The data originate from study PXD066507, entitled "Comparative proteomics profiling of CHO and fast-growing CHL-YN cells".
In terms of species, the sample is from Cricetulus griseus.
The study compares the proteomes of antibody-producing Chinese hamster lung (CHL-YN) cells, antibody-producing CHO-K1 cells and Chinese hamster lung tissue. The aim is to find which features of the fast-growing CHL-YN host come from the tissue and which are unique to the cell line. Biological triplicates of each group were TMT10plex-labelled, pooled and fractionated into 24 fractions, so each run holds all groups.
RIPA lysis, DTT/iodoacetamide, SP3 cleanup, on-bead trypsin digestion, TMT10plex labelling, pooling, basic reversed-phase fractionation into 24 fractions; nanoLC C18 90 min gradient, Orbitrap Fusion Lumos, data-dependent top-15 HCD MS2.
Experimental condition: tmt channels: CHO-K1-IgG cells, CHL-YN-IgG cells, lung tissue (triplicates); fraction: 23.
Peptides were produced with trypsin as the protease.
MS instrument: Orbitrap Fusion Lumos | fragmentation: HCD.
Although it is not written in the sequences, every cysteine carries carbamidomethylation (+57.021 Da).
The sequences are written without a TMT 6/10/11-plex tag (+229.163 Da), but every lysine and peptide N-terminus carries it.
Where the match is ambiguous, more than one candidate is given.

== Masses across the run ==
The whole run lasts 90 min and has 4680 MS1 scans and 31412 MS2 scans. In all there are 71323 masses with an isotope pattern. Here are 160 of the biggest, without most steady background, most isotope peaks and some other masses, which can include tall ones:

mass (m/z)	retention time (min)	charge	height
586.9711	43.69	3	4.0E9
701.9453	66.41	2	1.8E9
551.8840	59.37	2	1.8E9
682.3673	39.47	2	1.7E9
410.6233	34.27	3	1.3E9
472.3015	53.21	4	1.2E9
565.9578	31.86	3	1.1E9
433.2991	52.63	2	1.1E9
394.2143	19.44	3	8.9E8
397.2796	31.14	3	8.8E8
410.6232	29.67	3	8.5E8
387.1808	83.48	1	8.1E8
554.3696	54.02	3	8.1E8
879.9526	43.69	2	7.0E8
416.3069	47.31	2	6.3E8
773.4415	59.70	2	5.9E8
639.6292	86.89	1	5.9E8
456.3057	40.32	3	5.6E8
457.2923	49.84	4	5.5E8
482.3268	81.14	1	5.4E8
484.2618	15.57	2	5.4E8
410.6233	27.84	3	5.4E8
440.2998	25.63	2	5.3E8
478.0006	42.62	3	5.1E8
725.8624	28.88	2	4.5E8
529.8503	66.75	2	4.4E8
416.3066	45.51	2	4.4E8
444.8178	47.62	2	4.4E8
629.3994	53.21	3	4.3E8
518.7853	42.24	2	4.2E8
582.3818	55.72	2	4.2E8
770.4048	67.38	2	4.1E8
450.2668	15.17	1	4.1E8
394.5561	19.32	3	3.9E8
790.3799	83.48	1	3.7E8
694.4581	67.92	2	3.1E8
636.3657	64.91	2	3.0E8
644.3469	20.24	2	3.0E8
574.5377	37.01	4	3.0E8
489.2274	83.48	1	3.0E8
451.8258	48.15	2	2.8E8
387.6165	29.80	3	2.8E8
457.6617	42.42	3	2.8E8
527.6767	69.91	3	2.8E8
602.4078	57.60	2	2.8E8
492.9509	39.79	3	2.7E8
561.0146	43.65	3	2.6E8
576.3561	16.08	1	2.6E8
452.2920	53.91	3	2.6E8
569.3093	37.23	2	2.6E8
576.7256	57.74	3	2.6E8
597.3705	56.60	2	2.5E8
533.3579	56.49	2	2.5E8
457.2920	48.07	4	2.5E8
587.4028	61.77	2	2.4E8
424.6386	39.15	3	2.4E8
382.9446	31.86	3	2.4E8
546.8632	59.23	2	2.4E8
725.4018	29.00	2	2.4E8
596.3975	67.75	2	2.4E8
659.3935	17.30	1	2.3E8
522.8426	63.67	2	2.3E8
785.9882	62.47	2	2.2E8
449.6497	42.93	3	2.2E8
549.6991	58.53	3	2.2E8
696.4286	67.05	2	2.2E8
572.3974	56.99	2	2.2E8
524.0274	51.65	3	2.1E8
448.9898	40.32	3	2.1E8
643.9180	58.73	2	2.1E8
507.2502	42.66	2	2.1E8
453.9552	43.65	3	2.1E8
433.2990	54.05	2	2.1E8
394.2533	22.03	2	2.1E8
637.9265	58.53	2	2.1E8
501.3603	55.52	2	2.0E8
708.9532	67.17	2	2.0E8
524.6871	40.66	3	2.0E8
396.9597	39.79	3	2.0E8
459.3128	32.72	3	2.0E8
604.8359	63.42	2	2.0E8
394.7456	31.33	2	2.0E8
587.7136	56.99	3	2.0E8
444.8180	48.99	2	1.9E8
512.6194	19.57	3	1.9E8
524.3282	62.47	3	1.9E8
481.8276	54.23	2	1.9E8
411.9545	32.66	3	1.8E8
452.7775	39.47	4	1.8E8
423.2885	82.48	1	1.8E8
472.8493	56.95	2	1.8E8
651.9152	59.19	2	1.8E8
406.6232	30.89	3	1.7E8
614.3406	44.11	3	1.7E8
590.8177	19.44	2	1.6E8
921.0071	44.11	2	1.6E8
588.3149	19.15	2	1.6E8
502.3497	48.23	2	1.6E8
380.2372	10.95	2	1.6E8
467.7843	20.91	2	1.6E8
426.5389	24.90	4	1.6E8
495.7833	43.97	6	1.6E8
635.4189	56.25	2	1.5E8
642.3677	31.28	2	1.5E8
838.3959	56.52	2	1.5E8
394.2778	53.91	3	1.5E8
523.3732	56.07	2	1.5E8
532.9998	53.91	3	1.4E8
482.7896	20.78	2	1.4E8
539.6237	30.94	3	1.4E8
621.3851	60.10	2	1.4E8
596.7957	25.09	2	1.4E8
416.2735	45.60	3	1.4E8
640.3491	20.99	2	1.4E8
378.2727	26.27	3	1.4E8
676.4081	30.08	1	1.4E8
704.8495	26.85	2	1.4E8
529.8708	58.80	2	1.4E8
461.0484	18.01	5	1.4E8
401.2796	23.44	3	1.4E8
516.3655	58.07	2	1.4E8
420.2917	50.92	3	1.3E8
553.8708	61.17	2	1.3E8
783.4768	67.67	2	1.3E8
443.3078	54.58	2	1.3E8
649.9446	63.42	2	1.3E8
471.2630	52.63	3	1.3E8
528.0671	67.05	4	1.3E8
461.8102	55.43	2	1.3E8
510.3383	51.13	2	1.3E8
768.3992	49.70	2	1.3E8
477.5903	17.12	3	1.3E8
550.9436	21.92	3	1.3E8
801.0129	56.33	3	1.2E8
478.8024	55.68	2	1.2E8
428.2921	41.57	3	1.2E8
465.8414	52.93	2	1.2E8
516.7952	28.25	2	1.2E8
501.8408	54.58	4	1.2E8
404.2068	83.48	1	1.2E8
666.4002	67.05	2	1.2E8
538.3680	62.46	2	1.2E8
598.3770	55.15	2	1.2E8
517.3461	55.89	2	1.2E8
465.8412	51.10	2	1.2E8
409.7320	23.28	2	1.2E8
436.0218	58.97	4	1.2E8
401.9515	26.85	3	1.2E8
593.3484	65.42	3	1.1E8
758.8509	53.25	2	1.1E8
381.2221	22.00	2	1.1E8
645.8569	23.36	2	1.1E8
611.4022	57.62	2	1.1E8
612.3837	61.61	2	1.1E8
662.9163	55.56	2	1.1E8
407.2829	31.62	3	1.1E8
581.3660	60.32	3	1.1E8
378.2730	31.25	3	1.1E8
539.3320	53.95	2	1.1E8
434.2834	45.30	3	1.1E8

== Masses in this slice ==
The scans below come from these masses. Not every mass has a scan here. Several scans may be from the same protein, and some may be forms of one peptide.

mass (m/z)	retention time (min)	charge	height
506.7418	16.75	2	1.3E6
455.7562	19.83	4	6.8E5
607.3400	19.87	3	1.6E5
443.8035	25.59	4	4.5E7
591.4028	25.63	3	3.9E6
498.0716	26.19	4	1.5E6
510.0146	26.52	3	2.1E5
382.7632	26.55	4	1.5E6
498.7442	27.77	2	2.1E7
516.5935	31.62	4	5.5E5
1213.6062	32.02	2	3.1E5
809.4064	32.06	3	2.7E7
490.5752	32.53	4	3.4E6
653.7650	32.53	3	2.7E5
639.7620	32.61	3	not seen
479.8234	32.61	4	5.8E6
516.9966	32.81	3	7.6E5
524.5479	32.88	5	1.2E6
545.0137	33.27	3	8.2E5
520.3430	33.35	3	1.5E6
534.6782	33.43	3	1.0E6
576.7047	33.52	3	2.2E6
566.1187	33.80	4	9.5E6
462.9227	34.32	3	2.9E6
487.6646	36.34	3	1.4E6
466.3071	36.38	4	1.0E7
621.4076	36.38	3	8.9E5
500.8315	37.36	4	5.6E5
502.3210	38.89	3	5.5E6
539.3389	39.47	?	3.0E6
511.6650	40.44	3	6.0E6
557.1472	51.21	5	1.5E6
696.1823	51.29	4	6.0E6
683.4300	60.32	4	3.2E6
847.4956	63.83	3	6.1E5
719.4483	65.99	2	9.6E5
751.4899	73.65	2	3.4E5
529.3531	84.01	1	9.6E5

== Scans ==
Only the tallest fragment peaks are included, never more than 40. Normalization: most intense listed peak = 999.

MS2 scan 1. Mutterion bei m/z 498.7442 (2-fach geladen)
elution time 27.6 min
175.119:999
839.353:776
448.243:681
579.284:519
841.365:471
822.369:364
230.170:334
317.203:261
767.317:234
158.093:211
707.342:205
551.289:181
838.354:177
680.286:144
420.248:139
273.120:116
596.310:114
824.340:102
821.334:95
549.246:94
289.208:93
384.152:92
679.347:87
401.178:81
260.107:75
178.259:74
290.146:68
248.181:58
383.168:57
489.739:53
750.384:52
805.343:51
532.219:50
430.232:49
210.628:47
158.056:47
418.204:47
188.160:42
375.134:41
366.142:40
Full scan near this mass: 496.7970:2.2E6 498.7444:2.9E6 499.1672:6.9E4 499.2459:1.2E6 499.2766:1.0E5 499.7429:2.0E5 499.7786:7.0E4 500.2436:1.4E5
Peptide candidates:
1) M[Oxidation]AMDAGR	likely
Protein: Myelin transcription factor 1-like protein isoform X1 (Myt1l, A0A9J7H3T0), if the peptide is right
What each peak is:
* 175.119 = y1
* 418.204 = y4
* 549.246 = y5
* 448.243 = b2
* 579.284 = b3
* 822.369 = b6
* 158.093 = y1-NH3
* 401.178 = y4-NH3
* 532.219 = y5-NH3
* 430.232 = b2-H2O
* 420.248 = a2
* 551.289 = a3
* 489.739 = precursor-H2O²⁺
* 375.134 = internal MDAG
* 230.170 = intact tag

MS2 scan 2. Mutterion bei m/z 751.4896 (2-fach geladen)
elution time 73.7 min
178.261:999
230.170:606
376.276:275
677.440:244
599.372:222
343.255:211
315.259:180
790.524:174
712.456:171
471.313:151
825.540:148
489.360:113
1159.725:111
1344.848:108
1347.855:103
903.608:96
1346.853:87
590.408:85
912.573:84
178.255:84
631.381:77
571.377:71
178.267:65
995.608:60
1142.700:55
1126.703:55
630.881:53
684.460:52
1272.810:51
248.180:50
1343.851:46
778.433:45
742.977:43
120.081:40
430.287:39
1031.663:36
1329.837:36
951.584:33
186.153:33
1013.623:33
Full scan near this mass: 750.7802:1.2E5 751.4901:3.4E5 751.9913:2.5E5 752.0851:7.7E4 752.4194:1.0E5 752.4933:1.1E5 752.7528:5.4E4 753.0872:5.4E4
Peptide candidates:
1) IQQLLSTLK	near certain
Protein: Disco-interacting protein 2 homolog B isoform X2 (Dip2b, A0A9J7F6K9)
What each peak is:
* 376.276 = y1
* 489.360 = y2
* 590.408 = y3
* 677.440 = y4
* 790.524 = y5
* 903.608 = y6
* 1031.663 = y7
* 1159.725 = y8
* 343.255 = b1
* 471.313 = b2
* 599.372 = b3
* 712.456 = b4
* 825.540 = b5
* 912.573 = b6
* 1013.623 = b7
* 1126.703 = b8
* 1142.700 = y8-NH3
* 995.608 = b7-H2O
* 315.259 = a1
* 571.377 = a3
* 684.460 = a4
* 742.977 = precursor-NH3²⁺
* 230.170 = intact tag

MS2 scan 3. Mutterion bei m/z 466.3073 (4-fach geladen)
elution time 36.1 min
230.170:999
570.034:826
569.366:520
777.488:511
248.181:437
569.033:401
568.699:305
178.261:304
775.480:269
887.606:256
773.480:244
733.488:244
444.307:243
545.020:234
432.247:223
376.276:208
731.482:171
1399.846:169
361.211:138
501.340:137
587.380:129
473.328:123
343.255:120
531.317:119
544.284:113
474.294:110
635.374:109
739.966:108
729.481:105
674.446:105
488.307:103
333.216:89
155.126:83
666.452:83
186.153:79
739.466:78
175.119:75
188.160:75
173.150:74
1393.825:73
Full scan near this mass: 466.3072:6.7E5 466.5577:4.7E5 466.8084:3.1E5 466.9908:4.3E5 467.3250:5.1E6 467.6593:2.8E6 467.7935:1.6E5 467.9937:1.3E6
Peptide candidates:
1) MAVSKPGKK	near certain
Protein: Nucleolar and coiled-body phosphoprotein 1 isoform X1 (Nolc1, G3HXV5)
What each peak is:
* 376.276 = y1
* 887.606 = y4
* 444.307 = y4²⁺
* 666.452 = y6²⁺
* 501.340 = y8³⁺
* 361.211 = b1
* 432.247 = b2
* 531.317 = b3
* 488.307 = b5²⁺
* 333.216 = a1
* 230.170 = intact tag

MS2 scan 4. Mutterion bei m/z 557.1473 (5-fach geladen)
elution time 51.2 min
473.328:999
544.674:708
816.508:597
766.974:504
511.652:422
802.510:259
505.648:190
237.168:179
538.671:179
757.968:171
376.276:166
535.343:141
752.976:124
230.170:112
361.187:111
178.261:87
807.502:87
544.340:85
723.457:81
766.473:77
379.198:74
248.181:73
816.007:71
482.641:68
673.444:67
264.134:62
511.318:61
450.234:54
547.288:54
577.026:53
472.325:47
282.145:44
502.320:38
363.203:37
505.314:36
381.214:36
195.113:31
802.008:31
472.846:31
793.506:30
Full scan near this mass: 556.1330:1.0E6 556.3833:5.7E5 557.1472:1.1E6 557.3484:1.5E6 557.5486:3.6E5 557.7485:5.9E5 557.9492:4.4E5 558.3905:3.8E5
Peptide candidates:
1) KKPGPYSSVPPPSVSLPK	very likely
Protein: Nucleolar and coiled-body phosphoprotein 1 isoform X1 (Nolc1, G3HXV5)
What each peak is:
* 376.276 = y1
* 473.328 = y2
* 237.168 = y2²⁺
* 673.444 = y4
* 472.846 = b2²⁺
* 723.457 = b7²⁺
* 482.641 = b7³⁺
* 766.974 = b8²⁺
* 511.652 = b8³⁺
* 816.508 = b9²⁺
* 544.674 = b9³⁺
* 577.026 = b10³⁺
* 757.968 = b8-H2O²⁺
* 807.502 = b9-H2O²⁺
* 195.113 = internal PP
* 264.134 = internal PPS-H2O
* 282.145 = internal PPS
* 379.198 = internal PPPS
* 381.214 = internal SVPP
* 230.170 = intact tag

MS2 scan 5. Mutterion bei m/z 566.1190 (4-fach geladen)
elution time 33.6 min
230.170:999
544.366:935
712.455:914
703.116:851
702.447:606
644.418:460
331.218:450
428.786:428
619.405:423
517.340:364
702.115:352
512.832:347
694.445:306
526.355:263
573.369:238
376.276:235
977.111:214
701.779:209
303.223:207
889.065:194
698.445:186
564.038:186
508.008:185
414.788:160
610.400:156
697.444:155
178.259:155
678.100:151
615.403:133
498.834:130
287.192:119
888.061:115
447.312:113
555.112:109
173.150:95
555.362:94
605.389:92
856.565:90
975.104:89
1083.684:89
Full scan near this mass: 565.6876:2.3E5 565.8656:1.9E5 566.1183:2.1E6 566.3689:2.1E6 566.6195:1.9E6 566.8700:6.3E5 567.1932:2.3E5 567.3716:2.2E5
Peptide candidates:
1) TPAKPAPAKPAPAK	near certain
Protein: Nucleolar and coiled-body phosphoprotein 1 isoform X1 (Nolc1, G3HXV5)
What each peak is:
* 376.276 = y1
* 447.312 = y2
* 544.366 = y3
* 615.403 = y4
* 712.455 = y5
* 619.405 = y8²⁺
* 644.418 = y13³⁺
* 331.218 = b1
* 856.565 = b4
* 428.786 = b4²⁺
* 512.832 = b6²⁺
* 517.340 = b9³⁺
* 573.369 = b11³⁺
* 526.355 = y3-H2O
* 303.223 = a1
* 694.445 = internal PAKPA
* 230.170 = intact tag

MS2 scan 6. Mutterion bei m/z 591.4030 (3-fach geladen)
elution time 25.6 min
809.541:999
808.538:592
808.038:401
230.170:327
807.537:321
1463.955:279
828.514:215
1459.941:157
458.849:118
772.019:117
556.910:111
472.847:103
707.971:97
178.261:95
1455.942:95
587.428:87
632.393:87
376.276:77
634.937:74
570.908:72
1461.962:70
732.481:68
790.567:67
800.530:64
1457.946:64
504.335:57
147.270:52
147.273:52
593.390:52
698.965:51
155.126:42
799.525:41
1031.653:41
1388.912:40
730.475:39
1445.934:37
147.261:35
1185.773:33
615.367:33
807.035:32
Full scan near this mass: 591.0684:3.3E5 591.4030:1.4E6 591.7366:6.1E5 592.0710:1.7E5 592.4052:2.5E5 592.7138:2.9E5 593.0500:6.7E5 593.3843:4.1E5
Peptide candidates:
1) KKPVQQK	near certain
Protein: Nucleolar and coiled-body phosphoprotein 1 isoform X1 (Nolc1, G3HXV5)
What each peak is:
* 376.276 = y1
* 504.335 = y2
* 632.393 = y3
* 828.514 = y5
* 1185.773 = y6
* 593.390 = y6²⁺
* 587.428 = b1
* 472.847 = b2²⁺
* 570.908 = b4²⁺
* 634.937 = b5²⁺
* 698.965 = b6²⁺
* 615.367 = y3-NH3
* 230.170 = intact tag

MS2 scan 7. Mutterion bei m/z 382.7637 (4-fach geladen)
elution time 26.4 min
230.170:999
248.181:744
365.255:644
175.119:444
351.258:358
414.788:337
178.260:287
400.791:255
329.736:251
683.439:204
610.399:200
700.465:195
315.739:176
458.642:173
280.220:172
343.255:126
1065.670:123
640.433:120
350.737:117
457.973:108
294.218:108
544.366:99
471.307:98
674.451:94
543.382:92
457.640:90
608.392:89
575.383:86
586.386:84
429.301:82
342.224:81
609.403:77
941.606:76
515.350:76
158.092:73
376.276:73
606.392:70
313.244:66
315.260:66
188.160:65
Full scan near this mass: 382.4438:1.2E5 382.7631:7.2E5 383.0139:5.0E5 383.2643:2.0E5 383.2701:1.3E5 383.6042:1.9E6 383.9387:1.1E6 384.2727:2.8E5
Peptide candidates:
1) KAAVPAKR	near certain
Protein: Nucleolar and coiled-body phosphoprotein 1 isoform X1 (Nolc1, G3HXV5)
What each peak is:
* 175.119 = y1
* 700.465 = y4
* 350.737 = y4²⁺
* 941.606 = y7
* 471.307 = y7²⁺
* 294.218 = b1²⁺
* 329.736 = b2²⁺
* 365.255 = b3²⁺
* 414.788 = b4²⁺
* 158.092 = y1-NH3
* 515.350 = y2-NH3
* 586.386 = y3-NH3
* 683.439 = y4-NH3
* 342.224 = y4-NH3²⁺
* 230.170 = intact tag

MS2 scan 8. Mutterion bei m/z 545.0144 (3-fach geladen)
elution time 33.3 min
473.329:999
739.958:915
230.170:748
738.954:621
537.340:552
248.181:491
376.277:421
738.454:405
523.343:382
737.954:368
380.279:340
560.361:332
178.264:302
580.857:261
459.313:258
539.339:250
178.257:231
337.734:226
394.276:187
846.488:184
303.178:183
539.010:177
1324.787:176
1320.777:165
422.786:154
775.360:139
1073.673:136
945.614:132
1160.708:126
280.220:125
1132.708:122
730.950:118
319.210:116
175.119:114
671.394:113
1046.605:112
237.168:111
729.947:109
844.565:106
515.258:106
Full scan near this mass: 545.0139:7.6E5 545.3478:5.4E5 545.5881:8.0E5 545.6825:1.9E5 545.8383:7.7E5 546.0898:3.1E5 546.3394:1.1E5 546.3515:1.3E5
Peptide candidates:
1) KSLGTQSPK	near certain
Protein: Nucleolar and coiled-body phosphoprotein 1 isoform X1 (Nolc1, G3HXV5)
What each peak is:
* 376.277 = y1
* 473.329 = y2
* 237.168 = y2²⁺
* 560.361 = y3
* 846.488 = y6
* 1046.605 = y8
* 337.734 = b2²⁺
* 394.276 = b3²⁺
* 844.565 = b4
* 422.786 = b4²⁺
* 945.614 = b5
* 1073.673 = b6
* 537.340 = b6²⁺
* 1160.708 = b7
* 580.857 = b7²⁺
* 671.394 = y4-NH3
* 1132.708 = a7
* 539.010 = precursor-H2O³⁺
* 539.339 = precursor-NH3³⁺
* 230.170 = intact tag

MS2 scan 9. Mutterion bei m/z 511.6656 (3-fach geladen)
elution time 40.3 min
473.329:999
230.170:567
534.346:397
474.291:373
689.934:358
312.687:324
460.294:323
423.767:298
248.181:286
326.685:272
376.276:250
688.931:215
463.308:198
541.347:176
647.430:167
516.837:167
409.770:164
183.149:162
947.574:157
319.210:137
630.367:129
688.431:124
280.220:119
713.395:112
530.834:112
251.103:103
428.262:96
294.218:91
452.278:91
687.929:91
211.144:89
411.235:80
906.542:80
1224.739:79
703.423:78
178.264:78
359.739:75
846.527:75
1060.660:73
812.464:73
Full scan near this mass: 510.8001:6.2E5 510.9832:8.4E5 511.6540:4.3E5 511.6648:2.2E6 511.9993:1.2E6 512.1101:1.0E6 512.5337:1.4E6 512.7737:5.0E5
Peptide candidates:
1) KMQTIPK	near certain
Protein: Nucleolar and coiled-body phosphoprotein 1 isoform X1 (Nolc1, G3HXV5)
What each peak is:
* 376.276 = y1
* 473.329 = y2
* 294.218 = b1²⁺
* 359.739 = b2²⁺
* 846.527 = b3
* 423.767 = b3²⁺
* 947.574 = b4
* 474.291 = b4²⁺
* 1060.660 = b5
* 530.834 = b5²⁺
* 230.170 = intact tag

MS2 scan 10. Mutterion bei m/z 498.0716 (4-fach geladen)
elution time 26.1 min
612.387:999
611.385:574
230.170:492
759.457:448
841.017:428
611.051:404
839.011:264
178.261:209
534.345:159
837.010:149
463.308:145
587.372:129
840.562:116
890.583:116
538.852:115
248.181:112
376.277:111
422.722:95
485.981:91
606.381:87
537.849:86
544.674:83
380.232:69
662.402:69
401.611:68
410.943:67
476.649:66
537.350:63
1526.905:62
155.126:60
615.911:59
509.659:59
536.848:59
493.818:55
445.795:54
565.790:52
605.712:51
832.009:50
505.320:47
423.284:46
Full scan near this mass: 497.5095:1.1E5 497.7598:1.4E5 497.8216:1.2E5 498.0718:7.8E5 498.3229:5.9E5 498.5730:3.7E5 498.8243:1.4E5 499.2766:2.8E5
Peptide candidates:
1) GKGTAKPQASK	near certain
Protein: Nucleolar and coiled-body phosphoprotein 1 isoform X1 (Nolc1, G3HXV5)
What each peak is:
* 376.277 = y1
* 463.308 = y2
* 534.345 = y3
* 662.402 = y4
* 759.457 = y5
* 380.232 = y5²⁺
* 615.911 = b6²⁺
* 410.943 = b6³⁺
* 485.981 = b8³⁺
* 509.659 = b9³⁺
* 493.818 = precursor-NH3⁴⁺
* 587.372 = internal KGTA
* 230.170 = intact tag

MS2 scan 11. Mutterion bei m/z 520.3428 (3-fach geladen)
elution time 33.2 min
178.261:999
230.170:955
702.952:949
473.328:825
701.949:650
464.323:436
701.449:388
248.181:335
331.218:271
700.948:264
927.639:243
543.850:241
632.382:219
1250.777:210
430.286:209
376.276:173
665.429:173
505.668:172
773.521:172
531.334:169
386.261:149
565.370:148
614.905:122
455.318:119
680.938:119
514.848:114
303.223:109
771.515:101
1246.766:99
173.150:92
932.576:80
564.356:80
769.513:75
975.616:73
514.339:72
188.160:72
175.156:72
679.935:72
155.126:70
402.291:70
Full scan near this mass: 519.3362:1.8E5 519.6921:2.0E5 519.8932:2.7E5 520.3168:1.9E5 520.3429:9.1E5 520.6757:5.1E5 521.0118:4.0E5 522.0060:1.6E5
Peptide candidates:
1) TVTTPKPK	near certain
Protein: Nucleolar and coiled-body phosphoprotein 1 isoform X1 (Nolc1, G3HXV5)
What each peak is:
* 376.276 = y1
* 473.328 = y2
* 927.639 = y4
* 464.323 = y4²⁺
* 514.848 = y5²⁺
* 565.370 = y6²⁺
* 614.905 = y7²⁺
* 331.218 = b1
* 430.286 = b2
* 531.334 = b3
* 632.382 = b4
* 543.850 = b6²⁺
* 455.318 = y2-H2O
* 303.223 = a1
* 402.291 = a2
* 514.339 = precursor-H2O³⁺
* 230.170 = intact tag

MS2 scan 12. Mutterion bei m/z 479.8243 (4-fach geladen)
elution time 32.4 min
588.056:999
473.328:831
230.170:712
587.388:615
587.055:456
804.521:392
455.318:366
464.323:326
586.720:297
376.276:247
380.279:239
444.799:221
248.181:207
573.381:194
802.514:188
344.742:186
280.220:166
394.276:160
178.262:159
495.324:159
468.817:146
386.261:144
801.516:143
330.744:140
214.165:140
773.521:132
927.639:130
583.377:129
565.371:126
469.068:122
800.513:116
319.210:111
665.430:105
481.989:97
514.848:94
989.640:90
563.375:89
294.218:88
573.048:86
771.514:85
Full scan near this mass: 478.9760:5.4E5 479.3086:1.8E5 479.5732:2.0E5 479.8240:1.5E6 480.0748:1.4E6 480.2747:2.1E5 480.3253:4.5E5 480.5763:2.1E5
Relative to scan 11, this peptide measures about 357.26 Da heavier. The peaks in common include that scan's y1, y2, y4, y4²⁺, y5²⁺ and y6²⁺. Shifted by that mass: scan 11's b4 to 989.640 (b5 here).
Peptide candidates:
1) KTVTTPKPK	near certain
Protein: Nucleolar and coiled-body phosphoprotein 1 isoform X1 (Nolc1, G3HXV5)
What each peak is:
* 376.276 = y1
* 473.328 = y2
* 927.639 = y4
* 464.323 = y4²⁺
* 514.848 = y5²⁺
* 565.371 = y6²⁺
* 665.430 = y8²⁺
* 294.218 = b1²⁺
* 344.742 = b2²⁺
* 394.276 = b3²⁺
* 444.799 = b4²⁺
* 989.640 = b5
* 495.324 = b5²⁺
* 481.989 = b7³⁺
* 455.318 = y2-H2O
* 230.170 = intact tag

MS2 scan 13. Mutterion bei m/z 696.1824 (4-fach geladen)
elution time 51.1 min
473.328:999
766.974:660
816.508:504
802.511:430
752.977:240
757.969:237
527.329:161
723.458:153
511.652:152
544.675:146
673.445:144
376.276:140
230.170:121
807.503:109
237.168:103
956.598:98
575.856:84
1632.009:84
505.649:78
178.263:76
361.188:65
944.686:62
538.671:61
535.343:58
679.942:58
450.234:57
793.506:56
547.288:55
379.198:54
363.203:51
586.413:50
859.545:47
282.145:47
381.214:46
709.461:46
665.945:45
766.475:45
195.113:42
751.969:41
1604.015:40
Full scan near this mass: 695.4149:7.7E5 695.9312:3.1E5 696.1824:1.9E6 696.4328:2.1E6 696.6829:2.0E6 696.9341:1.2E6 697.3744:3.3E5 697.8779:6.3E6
Same neutral mass as scan 4, at another charge and at about the same time. The peaks in common include that scan's b8²⁺, b8³⁺, b9²⁺, b9³⁺, y1, y2, y2²⁺ and y4.
Peptide candidates:
1) KKPGPYSSVPPPSVSLPK	near certain
Protein: Nucleolar and coiled-body phosphoprotein 1 isoform X1 (Nolc1, G3HXV5)
What each peak is:
* 376.276 = y1
* 473.328 = y2
* 237.168 = y2²⁺
* 586.413 = y3
* 673.445 = y4
* 859.545 = y6
* 956.598 = y7
* 527.329 = y8²⁺
* 575.856 = y9²⁺
* 944.686 = b2
* 679.942 = b6²⁺
* 723.458 = b7²⁺
* 766.974 = b8²⁺
* 511.652 = b8³⁺
* 1632.009 = b9
* 816.508 = b9²⁺
* 544.675 = b9³⁺
* 757.969 = b8-H2O²⁺
* 807.503 = b9-H2O²⁺
* 1604.015 = a9
* 195.113 = internal PP
* 282.145 = internal PPS
* 379.198 = internal PPPS
* 381.214 = internal SVPP
* 230.170 = intact tag

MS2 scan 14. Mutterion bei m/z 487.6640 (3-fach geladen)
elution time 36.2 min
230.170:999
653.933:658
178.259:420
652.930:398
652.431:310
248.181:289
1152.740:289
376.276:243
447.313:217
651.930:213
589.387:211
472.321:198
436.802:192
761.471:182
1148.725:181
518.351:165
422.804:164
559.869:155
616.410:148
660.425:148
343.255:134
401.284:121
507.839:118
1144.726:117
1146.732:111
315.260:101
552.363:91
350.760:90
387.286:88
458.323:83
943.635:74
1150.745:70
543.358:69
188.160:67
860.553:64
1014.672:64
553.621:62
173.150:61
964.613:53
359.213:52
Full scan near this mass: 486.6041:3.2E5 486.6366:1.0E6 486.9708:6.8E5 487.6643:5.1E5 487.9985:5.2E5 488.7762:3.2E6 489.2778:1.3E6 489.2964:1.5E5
Peptide candidates:
1) LKTAAAAK	near certain
Protein: Nucleolar and coiled-body phosphoprotein 1 isoform X1 (Nolc1, G3HXV5)
What each peak is:
* 376.276 = y1
* 447.313 = y2
* 518.351 = y3
* 589.387 = y4
* 660.425 = y5
* 761.471 = y6
* 559.869 = y7²⁺
* 343.255 = b1
* 350.760 = b2²⁺
* 401.284 = b3²⁺
* 436.802 = b4²⁺
* 943.635 = b5
* 472.321 = b5²⁺
* 1014.672 = b6
* 507.839 = b6²⁺
* 543.358 = b7²⁺
* 315.260 = a1
* 230.170 = intact tag

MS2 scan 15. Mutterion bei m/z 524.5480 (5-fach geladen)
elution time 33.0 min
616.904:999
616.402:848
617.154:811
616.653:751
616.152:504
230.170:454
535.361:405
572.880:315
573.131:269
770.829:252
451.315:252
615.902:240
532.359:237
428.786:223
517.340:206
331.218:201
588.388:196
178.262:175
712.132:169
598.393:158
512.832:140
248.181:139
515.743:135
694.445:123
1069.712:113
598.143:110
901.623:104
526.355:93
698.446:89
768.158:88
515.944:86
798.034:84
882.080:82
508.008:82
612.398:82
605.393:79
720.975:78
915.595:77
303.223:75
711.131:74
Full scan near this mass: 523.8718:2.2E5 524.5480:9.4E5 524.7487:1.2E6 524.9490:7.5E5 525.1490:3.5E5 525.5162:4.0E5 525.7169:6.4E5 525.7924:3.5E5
Against scan 5, the neutral mass is about 357.26 Da heavier. Recurring here: that scan's b1, b4²⁺, b6²⁺ and b9³⁺. Shifted by that mass, divided by the ion's charge: that scan's y3 to 901.623 (y4 here), y5 to 1069.712 (y6 here), y8²⁺ to 798.034 (y9²⁺ here).
Peptide candidates:
1) TPAKPAPAKPAPAKK	very likely
Protein: Nucleolar and coiled-body phosphoprotein 1 isoform X1 (Nolc1, G3HXV5)
What each peak is:
* 901.623 = y4
* 451.315 = y4²⁺
* 1069.712 = y6
* 535.361 = y6²⁺
* 798.034 = y9²⁺
* 532.359 = y9³⁺
* 882.080 = y11²⁺
* 588.388 = y11³⁺
* 331.218 = b1
* 428.786 = b4²⁺
* 512.832 = b6²⁺
* 517.340 = b9³⁺
* 303.223 = a1
* 526.355 = internal PAK
* 694.445 = internal PAKPA
* 230.170 = intact tag

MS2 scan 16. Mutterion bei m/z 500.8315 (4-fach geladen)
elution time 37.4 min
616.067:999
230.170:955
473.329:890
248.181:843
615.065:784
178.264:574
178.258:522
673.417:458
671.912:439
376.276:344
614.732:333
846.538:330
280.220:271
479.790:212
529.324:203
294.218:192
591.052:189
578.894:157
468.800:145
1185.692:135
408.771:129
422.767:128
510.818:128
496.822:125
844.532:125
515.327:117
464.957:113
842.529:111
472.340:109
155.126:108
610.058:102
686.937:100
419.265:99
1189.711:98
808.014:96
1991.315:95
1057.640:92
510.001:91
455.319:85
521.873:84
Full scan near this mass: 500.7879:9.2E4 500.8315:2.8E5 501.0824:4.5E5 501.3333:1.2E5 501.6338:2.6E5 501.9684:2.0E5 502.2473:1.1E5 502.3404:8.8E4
Peptide candidates:
1) KQENVLKPK	near certain
Protein: Large ribosomal subunit protein mL52 (Mrpl52, A0A9J7EYE8)
What each peak is:
* 376.276 = y1
* 473.329 = y2
* 472.340 = y4²⁺
* 521.873 = y5²⁺
* 578.894 = y6²⁺
* 294.218 = b1²⁺
* 844.532 = b3
* 422.767 = b3²⁺
* 479.790 = b4²⁺
* 1057.640 = b5
* 529.324 = b5²⁺
* 510.001 = b7³⁺
* 455.319 = y2-H2O
* 230.170 = intact tag

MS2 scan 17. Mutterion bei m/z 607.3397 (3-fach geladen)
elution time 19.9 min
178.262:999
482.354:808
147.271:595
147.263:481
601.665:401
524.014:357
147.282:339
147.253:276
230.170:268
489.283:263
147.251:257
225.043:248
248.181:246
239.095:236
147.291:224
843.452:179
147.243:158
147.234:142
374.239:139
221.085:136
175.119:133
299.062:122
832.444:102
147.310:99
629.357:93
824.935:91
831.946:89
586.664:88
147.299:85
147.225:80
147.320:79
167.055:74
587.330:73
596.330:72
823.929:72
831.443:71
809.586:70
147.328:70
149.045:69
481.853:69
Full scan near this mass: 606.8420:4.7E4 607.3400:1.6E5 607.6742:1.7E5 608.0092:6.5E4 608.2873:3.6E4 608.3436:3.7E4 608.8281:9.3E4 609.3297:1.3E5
Peptide candidates:
1) RQDVDTESQKR	very likely
Protein: Zinc finger CCCH domain-containing protein 13 isoform X1 (Zc3h13, A0A8C2M6R7)
What each peak is:
* 175.119 = y1
* 374.239 = y4²⁺
* 489.283 = y6²⁺
* 596.330 = y8²⁺
* 629.357 = b3
* 843.452 = b5
* 587.330 = y8-H2O²⁺
* 601.665 = precursor-NH3³⁺
* 230.170 = intact tag

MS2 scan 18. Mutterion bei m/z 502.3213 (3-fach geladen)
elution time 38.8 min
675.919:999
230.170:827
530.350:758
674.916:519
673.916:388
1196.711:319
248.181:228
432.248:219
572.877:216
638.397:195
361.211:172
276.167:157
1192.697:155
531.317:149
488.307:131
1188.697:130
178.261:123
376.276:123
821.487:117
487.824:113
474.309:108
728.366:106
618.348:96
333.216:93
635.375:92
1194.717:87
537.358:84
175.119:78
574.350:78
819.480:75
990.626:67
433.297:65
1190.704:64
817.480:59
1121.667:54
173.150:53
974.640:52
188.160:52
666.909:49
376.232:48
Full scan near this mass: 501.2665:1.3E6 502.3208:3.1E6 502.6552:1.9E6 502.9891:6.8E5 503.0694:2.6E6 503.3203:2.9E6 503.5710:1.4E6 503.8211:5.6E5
Relative to scan 3, this peptide measures about 357.26 Da lighter. Shared peaks include scan 3's b1, b2, b3, b5²⁺ and y1. Shifted by that mass, divided by the ion's charge: scan 3's y4 to 530.350 (y3 here), y6²⁺ to 487.824 (y5²⁺ here).
Peptide candidates:
1) MAVSKPGK	near certain
Protein: Nucleolar and coiled-body phosphoprotein 1 isoform X1 (Nolc1, G3HXV5)
What each peak is:
* 376.276 = y1
* 433.297 = y2
* 530.350 = y3
* 974.640 = y5
* 487.824 = y5²⁺
* 537.358 = y6²⁺
* 572.877 = y7²⁺
* 361.211 = b1
* 432.248 = b2
* 531.317 = b3
* 618.348 = b4
* 488.307 = b5²⁺
* 333.216 = a1
* 230.170 = intact tag

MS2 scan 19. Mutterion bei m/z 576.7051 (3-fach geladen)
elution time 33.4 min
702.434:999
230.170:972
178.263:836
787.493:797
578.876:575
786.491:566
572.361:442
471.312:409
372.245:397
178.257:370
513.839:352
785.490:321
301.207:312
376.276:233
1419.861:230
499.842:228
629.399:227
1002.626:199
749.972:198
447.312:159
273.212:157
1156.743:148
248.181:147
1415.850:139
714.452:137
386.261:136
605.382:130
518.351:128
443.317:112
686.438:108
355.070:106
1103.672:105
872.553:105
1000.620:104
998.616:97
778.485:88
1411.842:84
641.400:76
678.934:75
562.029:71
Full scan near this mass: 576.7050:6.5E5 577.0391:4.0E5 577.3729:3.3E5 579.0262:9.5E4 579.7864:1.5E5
Peptide candidates:
1) AAVTPKPSAAK	near certain
Protein: Nucleolar and coiled-body phosphoprotein 1 isoform X1 (Nolc1, G3HXV5)
What each peak is:
* 376.276 = y1
* 447.312 = y2
* 518.351 = y3
* 605.382 = y4
* 702.434 = y5
* 1156.743 = y7
* 578.876 = y7²⁺
* 629.399 = y8²⁺
* 678.934 = y9²⁺
* 714.452 = y10²⁺
* 301.207 = b1
* 372.245 = b2
* 471.312 = b3
* 572.361 = b4
* 513.839 = b6²⁺
* 641.400 = b9²⁺
* 273.212 = a1
* 443.317 = a3
* 230.170 = intact tag

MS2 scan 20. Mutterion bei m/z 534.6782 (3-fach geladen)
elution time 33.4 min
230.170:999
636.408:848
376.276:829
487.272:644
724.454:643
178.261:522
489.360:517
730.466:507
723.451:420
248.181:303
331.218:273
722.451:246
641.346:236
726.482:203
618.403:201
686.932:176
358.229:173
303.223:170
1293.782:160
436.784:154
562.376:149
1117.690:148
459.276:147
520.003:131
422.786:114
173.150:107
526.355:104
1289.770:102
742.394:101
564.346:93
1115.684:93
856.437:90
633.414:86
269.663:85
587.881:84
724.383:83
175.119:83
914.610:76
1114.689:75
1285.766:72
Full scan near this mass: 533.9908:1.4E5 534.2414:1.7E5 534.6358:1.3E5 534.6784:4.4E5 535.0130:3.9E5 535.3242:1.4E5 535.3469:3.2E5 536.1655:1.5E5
Peptide candidates:
1) TPSKPASVK	near certain
Protein: Nucleolar and coiled-body phosphoprotein 1 isoform X1 (Nolc1, G3HXV5)
What each peak is:
* 376.276 = y1
* 562.376 = y3
* 633.414 = y4
* 730.466 = y5
* 587.881 = y7²⁺
* 636.408 = y8²⁺
* 331.218 = b1
* 436.784 = b4²⁺
* 564.346 = b7²⁺
* 303.223 = a1
* 526.355 = internal KPA
* 230.170 = intact tag
Another precursor seems to contribute: QEPGTNQEIK, charge 3, m/z 534.64; its peaks: b2 487.272, y2 489.360, y3 618.403, b4 641.346, b5 742.394, b6 856.437

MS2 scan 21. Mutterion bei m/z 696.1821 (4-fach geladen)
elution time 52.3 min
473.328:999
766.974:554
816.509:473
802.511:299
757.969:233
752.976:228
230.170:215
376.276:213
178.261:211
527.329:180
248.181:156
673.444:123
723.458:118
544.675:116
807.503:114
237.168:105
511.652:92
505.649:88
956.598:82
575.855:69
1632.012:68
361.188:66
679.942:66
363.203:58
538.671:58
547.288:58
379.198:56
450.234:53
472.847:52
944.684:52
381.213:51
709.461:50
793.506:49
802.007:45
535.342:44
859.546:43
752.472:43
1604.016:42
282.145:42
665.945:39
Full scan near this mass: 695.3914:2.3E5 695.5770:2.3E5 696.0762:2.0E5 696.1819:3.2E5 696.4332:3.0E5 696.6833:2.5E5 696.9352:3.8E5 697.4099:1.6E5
Same neutral mass as scan 4, at another charge. The peaks in common include scan 4's b8²⁺, b8³⁺, b9²⁺, b9³⁺, y1, y2, y2²⁺ and y4.
Peptide candidates:
1) KKPGPYSSVPPPSVSLPK	near certain
Protein: Nucleolar and coiled-body phosphoprotein 1 isoform X1 (Nolc1, G3HXV5)
What each peak is:
* 376.276 = y1
* 473.328 = y2
* 237.168 = y2²⁺
* 673.444 = y4
* 859.546 = y6
* 956.598 = y7
* 527.329 = y8²⁺
* 575.855 = y9²⁺
* 944.684 = b2
* 472.847 = b2²⁺
* 679.942 = b6²⁺
* 723.458 = b7²⁺
* 766.974 = b8²⁺
* 511.652 = b8³⁺
* 1632.012 = b9
* 816.509 = b9²⁺
* 544.675 = b9³⁺
* 757.969 = b8-H2O²⁺
* 807.503 = b9-H2O²⁺
* 1604.016 = a9
* 282.145 = internal PPS
* 379.198 = internal PPPS
* 381.213 = internal SVPP
* 230.170 = intact tag

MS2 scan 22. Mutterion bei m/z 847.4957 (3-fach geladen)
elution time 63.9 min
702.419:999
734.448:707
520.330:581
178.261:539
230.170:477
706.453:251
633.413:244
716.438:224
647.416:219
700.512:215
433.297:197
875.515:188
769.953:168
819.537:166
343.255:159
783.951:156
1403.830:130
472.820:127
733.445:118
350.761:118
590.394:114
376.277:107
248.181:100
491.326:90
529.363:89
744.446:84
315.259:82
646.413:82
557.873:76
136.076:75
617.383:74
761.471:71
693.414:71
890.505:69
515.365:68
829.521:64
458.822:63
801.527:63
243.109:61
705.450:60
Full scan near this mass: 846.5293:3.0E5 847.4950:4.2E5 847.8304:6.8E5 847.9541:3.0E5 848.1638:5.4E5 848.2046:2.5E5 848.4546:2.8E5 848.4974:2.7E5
Peptide candidates:
1) LKPFLGSSDYVNQISGK	near certain
Protein: Oxysterol-binding protein (Osbpl8, A0A9J7F576)
What each peak is:
* 376.277 = y1
* 433.297 = y2
* 520.330 = y3
* 633.413 = y4
* 761.471 = y5
* 875.515 = y6
* 343.255 = b1
* 700.512 = b2
* 350.761 = b2²⁺
* 472.820 = b4²⁺
* 529.363 = b5²⁺
* 557.873 = b6²⁺
* 1403.830 = b9
* 702.419 = b9²⁺
* 783.951 = b10²⁺
* 890.505 = b12²⁺
* 744.446 = y5-NH3
* 693.414 = b9-H2O²⁺
* 315.259 = a1
* 243.109 = internal NQ
* 136.076 = imm(Y)
* 230.170 = intact tag

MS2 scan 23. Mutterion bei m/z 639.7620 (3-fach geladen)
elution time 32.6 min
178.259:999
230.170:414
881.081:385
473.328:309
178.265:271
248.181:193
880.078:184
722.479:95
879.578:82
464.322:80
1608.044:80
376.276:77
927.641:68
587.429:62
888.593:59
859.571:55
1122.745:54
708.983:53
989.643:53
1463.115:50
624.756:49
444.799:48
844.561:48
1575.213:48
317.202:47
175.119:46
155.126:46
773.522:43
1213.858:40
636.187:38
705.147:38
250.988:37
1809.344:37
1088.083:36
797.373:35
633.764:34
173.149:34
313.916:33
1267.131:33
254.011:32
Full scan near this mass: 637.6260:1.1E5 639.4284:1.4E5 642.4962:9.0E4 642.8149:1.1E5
Peptide candidates:
1) KTVTTPKPK picked at isotope +1	near certain
Protein: Nucleolar and coiled-body phosphoprotein 1 isoform X1 (Nolc1, G3HXV5)
What each peak is:
* 376.276 = y1
* 473.328 = y2
* 927.641 = y4
* 464.322 = y4²⁺
* 587.429 = b1
* 888.593 = b4
* 444.799 = b4²⁺
* 989.643 = b5
* 722.479 = b7²⁺
* 230.170 = intact tag

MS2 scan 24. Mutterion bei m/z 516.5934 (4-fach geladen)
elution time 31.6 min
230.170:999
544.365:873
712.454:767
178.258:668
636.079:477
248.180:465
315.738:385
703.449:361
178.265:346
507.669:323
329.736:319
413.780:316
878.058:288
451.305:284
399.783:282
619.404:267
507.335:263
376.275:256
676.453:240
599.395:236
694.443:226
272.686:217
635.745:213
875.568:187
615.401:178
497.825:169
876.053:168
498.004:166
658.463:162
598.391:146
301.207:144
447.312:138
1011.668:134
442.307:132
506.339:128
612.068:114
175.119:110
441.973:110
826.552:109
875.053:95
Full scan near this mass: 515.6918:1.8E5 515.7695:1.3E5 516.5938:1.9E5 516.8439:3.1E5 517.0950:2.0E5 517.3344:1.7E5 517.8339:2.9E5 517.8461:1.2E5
Against scan 5, this peptide measures about 198.10 Da lighter. Shared peaks include scan 5's y1, y2, y3, y4, y5 and y8²⁺. Moved by the same mass, divided by the ion's charge: scan 5's b4 to 658.463 (b2 here), b4²⁺ to 329.736 (b2²⁺ here), b6²⁺ to 413.780 (b4²⁺ here), b9³⁺ to 451.305 (b7³⁺ here), b11³⁺ to 507.335 (b9³⁺ here).
Peptide candidates:
1) AKPAPAKPAPAK	near certain
Protein: Nucleolar and coiled-body phosphoprotein 1 isoform X1 (Nolc1, G3HXV5)
What each peak is:
* 376.275 = y1
* 447.312 = y2
* 544.365 = y3
* 272.686 = y3²⁺
* 615.401 = y4
* 712.454 = y5
* 619.404 = y8²⁺
* 703.449 = y10²⁺
* 301.207 = b1
* 658.463 = b2
* 329.736 = b2²⁺
* 826.552 = b4
* 413.780 = b4²⁺
* 497.825 = b6²⁺
* 676.453 = b7²⁺
* 451.305 = b7³⁺
* 507.335 = b9³⁺
* 694.443 = internal PAPAK
* 230.170 = intact tag
* 507.669 = b9³⁺ M+1

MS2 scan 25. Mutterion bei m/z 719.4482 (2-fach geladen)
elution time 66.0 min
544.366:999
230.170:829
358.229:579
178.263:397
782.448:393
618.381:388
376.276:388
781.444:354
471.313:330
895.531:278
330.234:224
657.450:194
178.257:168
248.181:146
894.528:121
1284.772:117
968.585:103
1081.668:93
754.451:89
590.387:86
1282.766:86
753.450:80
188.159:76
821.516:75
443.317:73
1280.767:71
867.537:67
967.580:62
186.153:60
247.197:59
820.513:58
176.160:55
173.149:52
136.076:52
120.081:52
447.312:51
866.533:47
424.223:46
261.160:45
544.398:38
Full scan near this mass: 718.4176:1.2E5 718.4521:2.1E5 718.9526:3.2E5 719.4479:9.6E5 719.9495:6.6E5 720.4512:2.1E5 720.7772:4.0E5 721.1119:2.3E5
Peptide candidates:
1) QLFYLPAK	near certain
Protein: Mortality factor 4 like 1 (LOC118239857, A0A8C2NAS2)
What each peak is:
* 376.276 = y1
* 447.312 = y2
* 544.366 = y3
* 657.450 = y4
* 820.513 = y5
* 967.580 = y6
* 358.229 = b1
* 471.313 = b2
* 618.381 = b3
* 781.444 = b4
* 894.528 = b5
* 330.234 = a1
* 443.317 = a2
* 590.387 = a3
* 753.450 = a4
* 866.533 = a5
* 261.160 = internal LF
* 424.223 = internal LFY
* 120.081 = imm(F)
* 136.076 = imm(Y)
* 230.170 = intact tag

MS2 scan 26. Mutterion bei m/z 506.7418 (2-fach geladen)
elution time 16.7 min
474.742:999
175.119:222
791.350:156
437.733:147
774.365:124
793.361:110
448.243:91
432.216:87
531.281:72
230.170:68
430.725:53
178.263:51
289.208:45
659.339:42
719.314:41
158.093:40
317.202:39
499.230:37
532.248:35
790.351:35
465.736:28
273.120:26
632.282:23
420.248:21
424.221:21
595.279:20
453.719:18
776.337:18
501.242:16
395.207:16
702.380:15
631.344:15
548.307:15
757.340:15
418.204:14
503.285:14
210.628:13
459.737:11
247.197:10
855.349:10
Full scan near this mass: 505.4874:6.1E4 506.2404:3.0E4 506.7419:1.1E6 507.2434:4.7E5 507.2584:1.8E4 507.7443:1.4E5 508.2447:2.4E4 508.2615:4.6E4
Peptide candidates:
1) M[Oxidation]AM[Oxidation]DAGR	very likely
Protein: Myelin transcription factor 1-like protein isoform X1 (Myt1l, A0A9J7H3T0)
What each peak is:
* 175.119 = y1
* 418.204 = y4
* 448.243 = b2
* 595.279 = b3
* 158.093 = y1-NH3
* 501.242 = y5-CH4SO
* 531.281 = b3-CH4SO
* 774.365 = b6-CH4SO
* 420.248 = a2
* 474.742 = precursor-CH4SO²⁺
* 230.170 = intact tag

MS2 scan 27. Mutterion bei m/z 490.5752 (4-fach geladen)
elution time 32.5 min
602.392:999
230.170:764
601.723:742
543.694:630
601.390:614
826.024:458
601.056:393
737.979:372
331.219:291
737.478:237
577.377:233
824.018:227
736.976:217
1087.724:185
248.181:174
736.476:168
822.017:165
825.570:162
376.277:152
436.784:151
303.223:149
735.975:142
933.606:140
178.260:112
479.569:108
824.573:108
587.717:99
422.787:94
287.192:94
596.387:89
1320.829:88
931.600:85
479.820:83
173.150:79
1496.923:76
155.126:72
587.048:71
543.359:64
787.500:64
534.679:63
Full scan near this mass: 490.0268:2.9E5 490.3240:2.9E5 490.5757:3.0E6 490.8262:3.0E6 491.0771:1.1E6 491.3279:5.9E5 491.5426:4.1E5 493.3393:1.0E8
Compared with scan 20, the neutral mass is about 357.26 Da heavier. Recurring here: that scan's b1, b4²⁺ and y1. Moved by the same mass: scan 20's y5 to 1087.724 (y6 here).
Peptide candidates:
1) TPSKPASVKK	very likely
Protein: Nucleolar and coiled-body phosphoprotein 1 isoform X1 (Nolc1, G3HXV5)
What each peak is:
* 376.277 = y1
* 1087.724 = y6
* 543.694 = y9³⁺
* 331.219 = b1
* 436.784 = b4²⁺
* 303.223 = a1
* 230.170 = intact tag

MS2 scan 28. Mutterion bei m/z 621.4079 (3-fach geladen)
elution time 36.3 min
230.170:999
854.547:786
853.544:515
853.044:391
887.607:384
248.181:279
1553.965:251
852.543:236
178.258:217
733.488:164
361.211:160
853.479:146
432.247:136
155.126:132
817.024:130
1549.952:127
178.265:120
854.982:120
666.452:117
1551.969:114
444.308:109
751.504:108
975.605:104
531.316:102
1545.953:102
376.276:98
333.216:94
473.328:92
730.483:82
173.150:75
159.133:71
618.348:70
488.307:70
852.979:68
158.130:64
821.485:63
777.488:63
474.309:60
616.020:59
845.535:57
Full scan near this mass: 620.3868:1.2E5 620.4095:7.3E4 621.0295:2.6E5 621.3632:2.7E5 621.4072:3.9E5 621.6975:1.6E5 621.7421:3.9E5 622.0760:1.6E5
The same neutral mass as scan 3, at another charge and at about the same time. Recurring here: that scan's b1, b2, b3, b5²⁺, y1, y4, y4²⁺ and y6²⁺.
Peptide candidates:
1) MAVSKPGKK	near certain
Protein: Nucleolar and coiled-body phosphoprotein 1 isoform X1 (Nolc1, G3HXV5)
What each peak is:
* 376.276 = y1
* 887.607 = y4
* 444.308 = y4²⁺
* 666.452 = y6²⁺
* 751.504 = y8²⁺
* 361.211 = b1
* 432.247 = b2
* 531.316 = b3
* 618.348 = b4
* 975.605 = b5
* 488.307 = b5²⁺
* 333.216 = a1
* 230.170 = intact tag

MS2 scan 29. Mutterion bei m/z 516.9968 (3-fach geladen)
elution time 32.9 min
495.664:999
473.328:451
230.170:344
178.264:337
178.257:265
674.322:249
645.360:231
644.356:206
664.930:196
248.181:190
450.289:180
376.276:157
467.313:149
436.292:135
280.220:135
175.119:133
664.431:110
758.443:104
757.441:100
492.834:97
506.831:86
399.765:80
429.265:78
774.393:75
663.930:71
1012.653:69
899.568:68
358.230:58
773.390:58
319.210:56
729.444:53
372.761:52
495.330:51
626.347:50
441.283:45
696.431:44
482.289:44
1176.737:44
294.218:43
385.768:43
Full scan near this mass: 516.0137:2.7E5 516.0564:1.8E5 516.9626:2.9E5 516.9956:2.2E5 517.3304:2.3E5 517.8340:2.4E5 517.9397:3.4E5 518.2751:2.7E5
Compared with scan 9, the neutral mass is about 15.99 Da heavier. Shared peaks include scan 9's b1²⁺, y1 and y2. Moved by the same mass, divided by the ion's charge: that scan's b4²⁺ to 482.289.
Peptide candidates:
1) KM[Oxidation]QTIPK	very likely
Protein: Nucleolar and coiled-body phosphoprotein 1 isoform X1 (Nolc1, G3HXV5)
What each peak is:
* 376.276 = y1
* 473.328 = y2
* 294.218 = b1²⁺
* 482.289 = b4²⁺
* 899.568 = b4-CH4SO
* 1012.653 = b5-CH4SO
* 495.664 = precursor-CH4SO³⁺
* 230.170 = intact tag

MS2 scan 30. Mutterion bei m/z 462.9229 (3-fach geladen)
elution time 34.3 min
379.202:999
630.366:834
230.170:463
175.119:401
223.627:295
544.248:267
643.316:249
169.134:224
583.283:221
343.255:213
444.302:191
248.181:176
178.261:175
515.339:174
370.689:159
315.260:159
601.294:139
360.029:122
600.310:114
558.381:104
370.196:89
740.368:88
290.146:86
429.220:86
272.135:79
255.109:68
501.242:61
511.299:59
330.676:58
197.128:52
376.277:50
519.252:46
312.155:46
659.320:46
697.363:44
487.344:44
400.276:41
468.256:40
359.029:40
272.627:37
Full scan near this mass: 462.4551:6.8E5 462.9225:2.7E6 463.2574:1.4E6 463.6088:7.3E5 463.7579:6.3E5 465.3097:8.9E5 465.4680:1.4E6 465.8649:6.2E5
Peptide candidates:
1) LTADPVDRDR	near certain
Protein: Zinc finger CCCH domain-containing protein 13 isoform X1 (Zc3h13, A0A8C2M6R7)
What each peak is:
* 175.119 = y1
* 290.146 = y2
* 223.627 = y3²⁺
* 330.676 = y5²⁺
* 379.202 = y6²⁺
* 343.255 = b1
* 444.302 = b2
* 515.339 = b3
* 630.366 = b4
* 272.135 = y2-H2O
* 429.220 = y3-NH3
* 544.248 = y4-NH3
* 272.627 = y4-NH3²⁺
* 643.316 = y5-NH3
* 740.368 = y6-NH3
* 370.196 = y6-H2O²⁺
* 370.689 = y6-NH3²⁺
* 315.260 = a1
* 487.344 = a3
* 169.134 = internal PV-CO
* 197.128 = internal PV
* 312.155 = internal DPV
* 468.256 = internal PVDR
* 583.283 = internal PVDRD
* 230.170 = intact tag

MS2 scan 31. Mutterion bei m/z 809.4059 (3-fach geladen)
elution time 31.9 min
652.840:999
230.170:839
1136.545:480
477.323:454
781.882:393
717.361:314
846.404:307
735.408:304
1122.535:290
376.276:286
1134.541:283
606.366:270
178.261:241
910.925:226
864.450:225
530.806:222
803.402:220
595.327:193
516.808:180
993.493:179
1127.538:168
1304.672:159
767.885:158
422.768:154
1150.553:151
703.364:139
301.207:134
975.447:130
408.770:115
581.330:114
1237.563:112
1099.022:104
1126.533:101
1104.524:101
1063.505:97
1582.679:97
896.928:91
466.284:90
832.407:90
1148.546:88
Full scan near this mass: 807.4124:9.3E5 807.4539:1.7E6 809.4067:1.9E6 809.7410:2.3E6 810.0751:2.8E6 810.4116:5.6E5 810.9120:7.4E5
Peptide candidates:
1) AGKESEEDEEEEETK	near certain
Protein: Nucleolar and coiled-body phosphoprotein 1 isoform X1 (Nolc1, G3HXV5)
What each peak is:
* 376.276 = y1
* 477.323 = y2
* 606.366 = y3
* 735.408 = y4
* 864.450 = y5
* 993.493 = y6
* 1122.535 = y7
* 1237.563 = y8
* 1582.679 = y11
* 1063.505 = y14²⁺
* 301.207 = b1
* 422.768 = b4²⁺
* 466.284 = b5²⁺
* 530.806 = b6²⁺
* 595.327 = b7²⁺
* 1304.672 = b8
* 652.840 = b8²⁺
* 717.361 = b9²⁺
* 781.882 = b10²⁺
* 846.404 = b11²⁺
* 910.925 = b12²⁺
* 975.447 = b13²⁺
* 1104.524 = y7-H2O
* 803.402 = precursor-H2O³⁺
* 230.170 = intact tag

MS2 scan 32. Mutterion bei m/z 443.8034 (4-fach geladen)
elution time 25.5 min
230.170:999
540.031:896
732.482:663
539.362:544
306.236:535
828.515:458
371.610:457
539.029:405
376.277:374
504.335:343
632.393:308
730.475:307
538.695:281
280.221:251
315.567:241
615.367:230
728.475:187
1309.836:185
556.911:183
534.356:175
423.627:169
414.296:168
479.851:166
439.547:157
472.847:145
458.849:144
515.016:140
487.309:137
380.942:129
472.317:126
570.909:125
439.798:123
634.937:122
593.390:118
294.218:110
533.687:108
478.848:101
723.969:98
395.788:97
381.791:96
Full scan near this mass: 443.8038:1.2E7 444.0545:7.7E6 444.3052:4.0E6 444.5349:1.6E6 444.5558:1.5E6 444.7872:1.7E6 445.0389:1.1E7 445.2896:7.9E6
Same neutral mass as scan 6, at another charge and at about the same time. The peaks in common include that scan's b2²⁺, b4²⁺, b5²⁺, y1, y2, y3, y5 and y6²⁺.
Peptide candidates:
1) KKPVQQK	near certain
Protein: Nucleolar and coiled-body phosphoprotein 1 isoform X1 (Nolc1, G3HXV5)
What each peak is:
* 376.277 = y1
* 504.335 = y2
* 632.393 = y3
* 828.515 = y5
* 593.390 = y6²⁺
* 294.218 = b1²⁺
* 472.847 = b2²⁺
* 315.567 = b2³⁺
* 570.909 = b4²⁺
* 380.942 = b4³⁺
* 634.937 = b5²⁺
* 423.627 = b5³⁺
* 487.309 = y2-NH3
* 615.367 = y3-NH3
* 439.547 = precursor-NH3⁴⁺
* 230.170 = intact tag
* 439.798 = precursor-NH3⁴⁺ M+1

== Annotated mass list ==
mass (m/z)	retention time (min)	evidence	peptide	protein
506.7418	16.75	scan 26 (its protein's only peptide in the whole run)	M[Oxidation]AM[Oxidation]DAGR	Myt1l (rests on one peptide)
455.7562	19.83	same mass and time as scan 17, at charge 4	RQDVDTESQKR	Zc3h13
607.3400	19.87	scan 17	RQDVDTESQKR	Zc3h13
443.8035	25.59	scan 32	KKPVQQK	Nolc1
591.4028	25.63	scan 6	KKPVQQK	Nolc1
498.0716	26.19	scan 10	GKGTAKPQASK	Nolc1
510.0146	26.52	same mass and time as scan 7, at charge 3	KAAVPAKR	Nolc1
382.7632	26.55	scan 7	KAAVPAKR	Nolc1
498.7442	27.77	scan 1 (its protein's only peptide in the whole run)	M[Oxidation]AMDAGR (uncertain)	Myt1l, if the peptide is right (rests on one peptide)
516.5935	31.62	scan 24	AKPAPAKPAPAK	Nolc1
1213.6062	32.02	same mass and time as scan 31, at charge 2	AGKESEEDEEEEETK	Nolc1
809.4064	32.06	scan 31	AGKESEEDEEEEETK	Nolc1
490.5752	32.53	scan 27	TPSKPASVKK	Nolc1
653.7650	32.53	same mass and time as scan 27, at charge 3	TPSKPASVKK	Nolc1
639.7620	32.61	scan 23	KTVTTPKPK picked at isotope +1	Nolc1
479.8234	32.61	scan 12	KTVTTPKPK	Nolc1
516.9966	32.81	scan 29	KM[Oxidation]QTIPK	Nolc1
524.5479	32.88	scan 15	TPAKPAPAKPAPAKK	Nolc1
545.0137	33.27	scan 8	KSLGTQSPK	Nolc1
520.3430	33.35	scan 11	TVTTPKPK	Nolc1
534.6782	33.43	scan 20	TPSKPASVK	Nolc1
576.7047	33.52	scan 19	AAVTPKPSAAK	Nolc1
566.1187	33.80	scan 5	TPAKPAPAKPAPAK	Nolc1
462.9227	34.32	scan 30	LTADPVDRDR	Zc3h13
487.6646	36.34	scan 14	LKTAAAAK	Nolc1
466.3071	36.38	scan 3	MAVSKPGKK	Nolc1
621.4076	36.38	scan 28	MAVSKPGKK	Nolc1
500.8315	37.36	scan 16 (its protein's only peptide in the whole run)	KQENVLKPK	Mrpl52 (rests on one peptide)
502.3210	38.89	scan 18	MAVSKPGK	Nolc1
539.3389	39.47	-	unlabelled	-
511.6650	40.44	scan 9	KMQTIPK	Nolc1
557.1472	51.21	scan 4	KKPGPYSSVPPPSVSLPK	Nolc1
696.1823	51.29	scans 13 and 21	KKPGPYSSVPPPSVSLPK	Nolc1
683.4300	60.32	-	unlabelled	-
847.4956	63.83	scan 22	LKPFLGSSDYVNQISGK	Osbpl8
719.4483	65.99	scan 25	QLFYLPAK	Mortality factor 4 like 1 (A0A8C2NAS2)
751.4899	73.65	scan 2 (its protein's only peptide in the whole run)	IQQLLSTLK	Dip2b (rests on one peptide)
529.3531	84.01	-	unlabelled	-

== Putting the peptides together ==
- Scans 3, 4, 5, 6, 7, 8, 9, 10, 11, 12, 13, 14, 15, 18, 19, 20, 21, 23, 24, 27, 28, 29, 31 and 32: 18 peptides of Nucleolar and coiled-body phosphoprotein 1 isoform X1 (Nolc1, G3HXV5). These scans cover residues 105-112, 147-153, 190-197, 248-254, 292-318, 357-371, 403-413, 452-460, 509-518, 540-550 and 562-585 of its 699 residues.
- Scans 17 and 30: 2 peptides of Zinc finger CCCH domain-containing protein 13 isoform X1 (Zc3h13, A0A8C2M6R7). These scans cover residues 93-103 and 1433-1442 of its 1738 residues.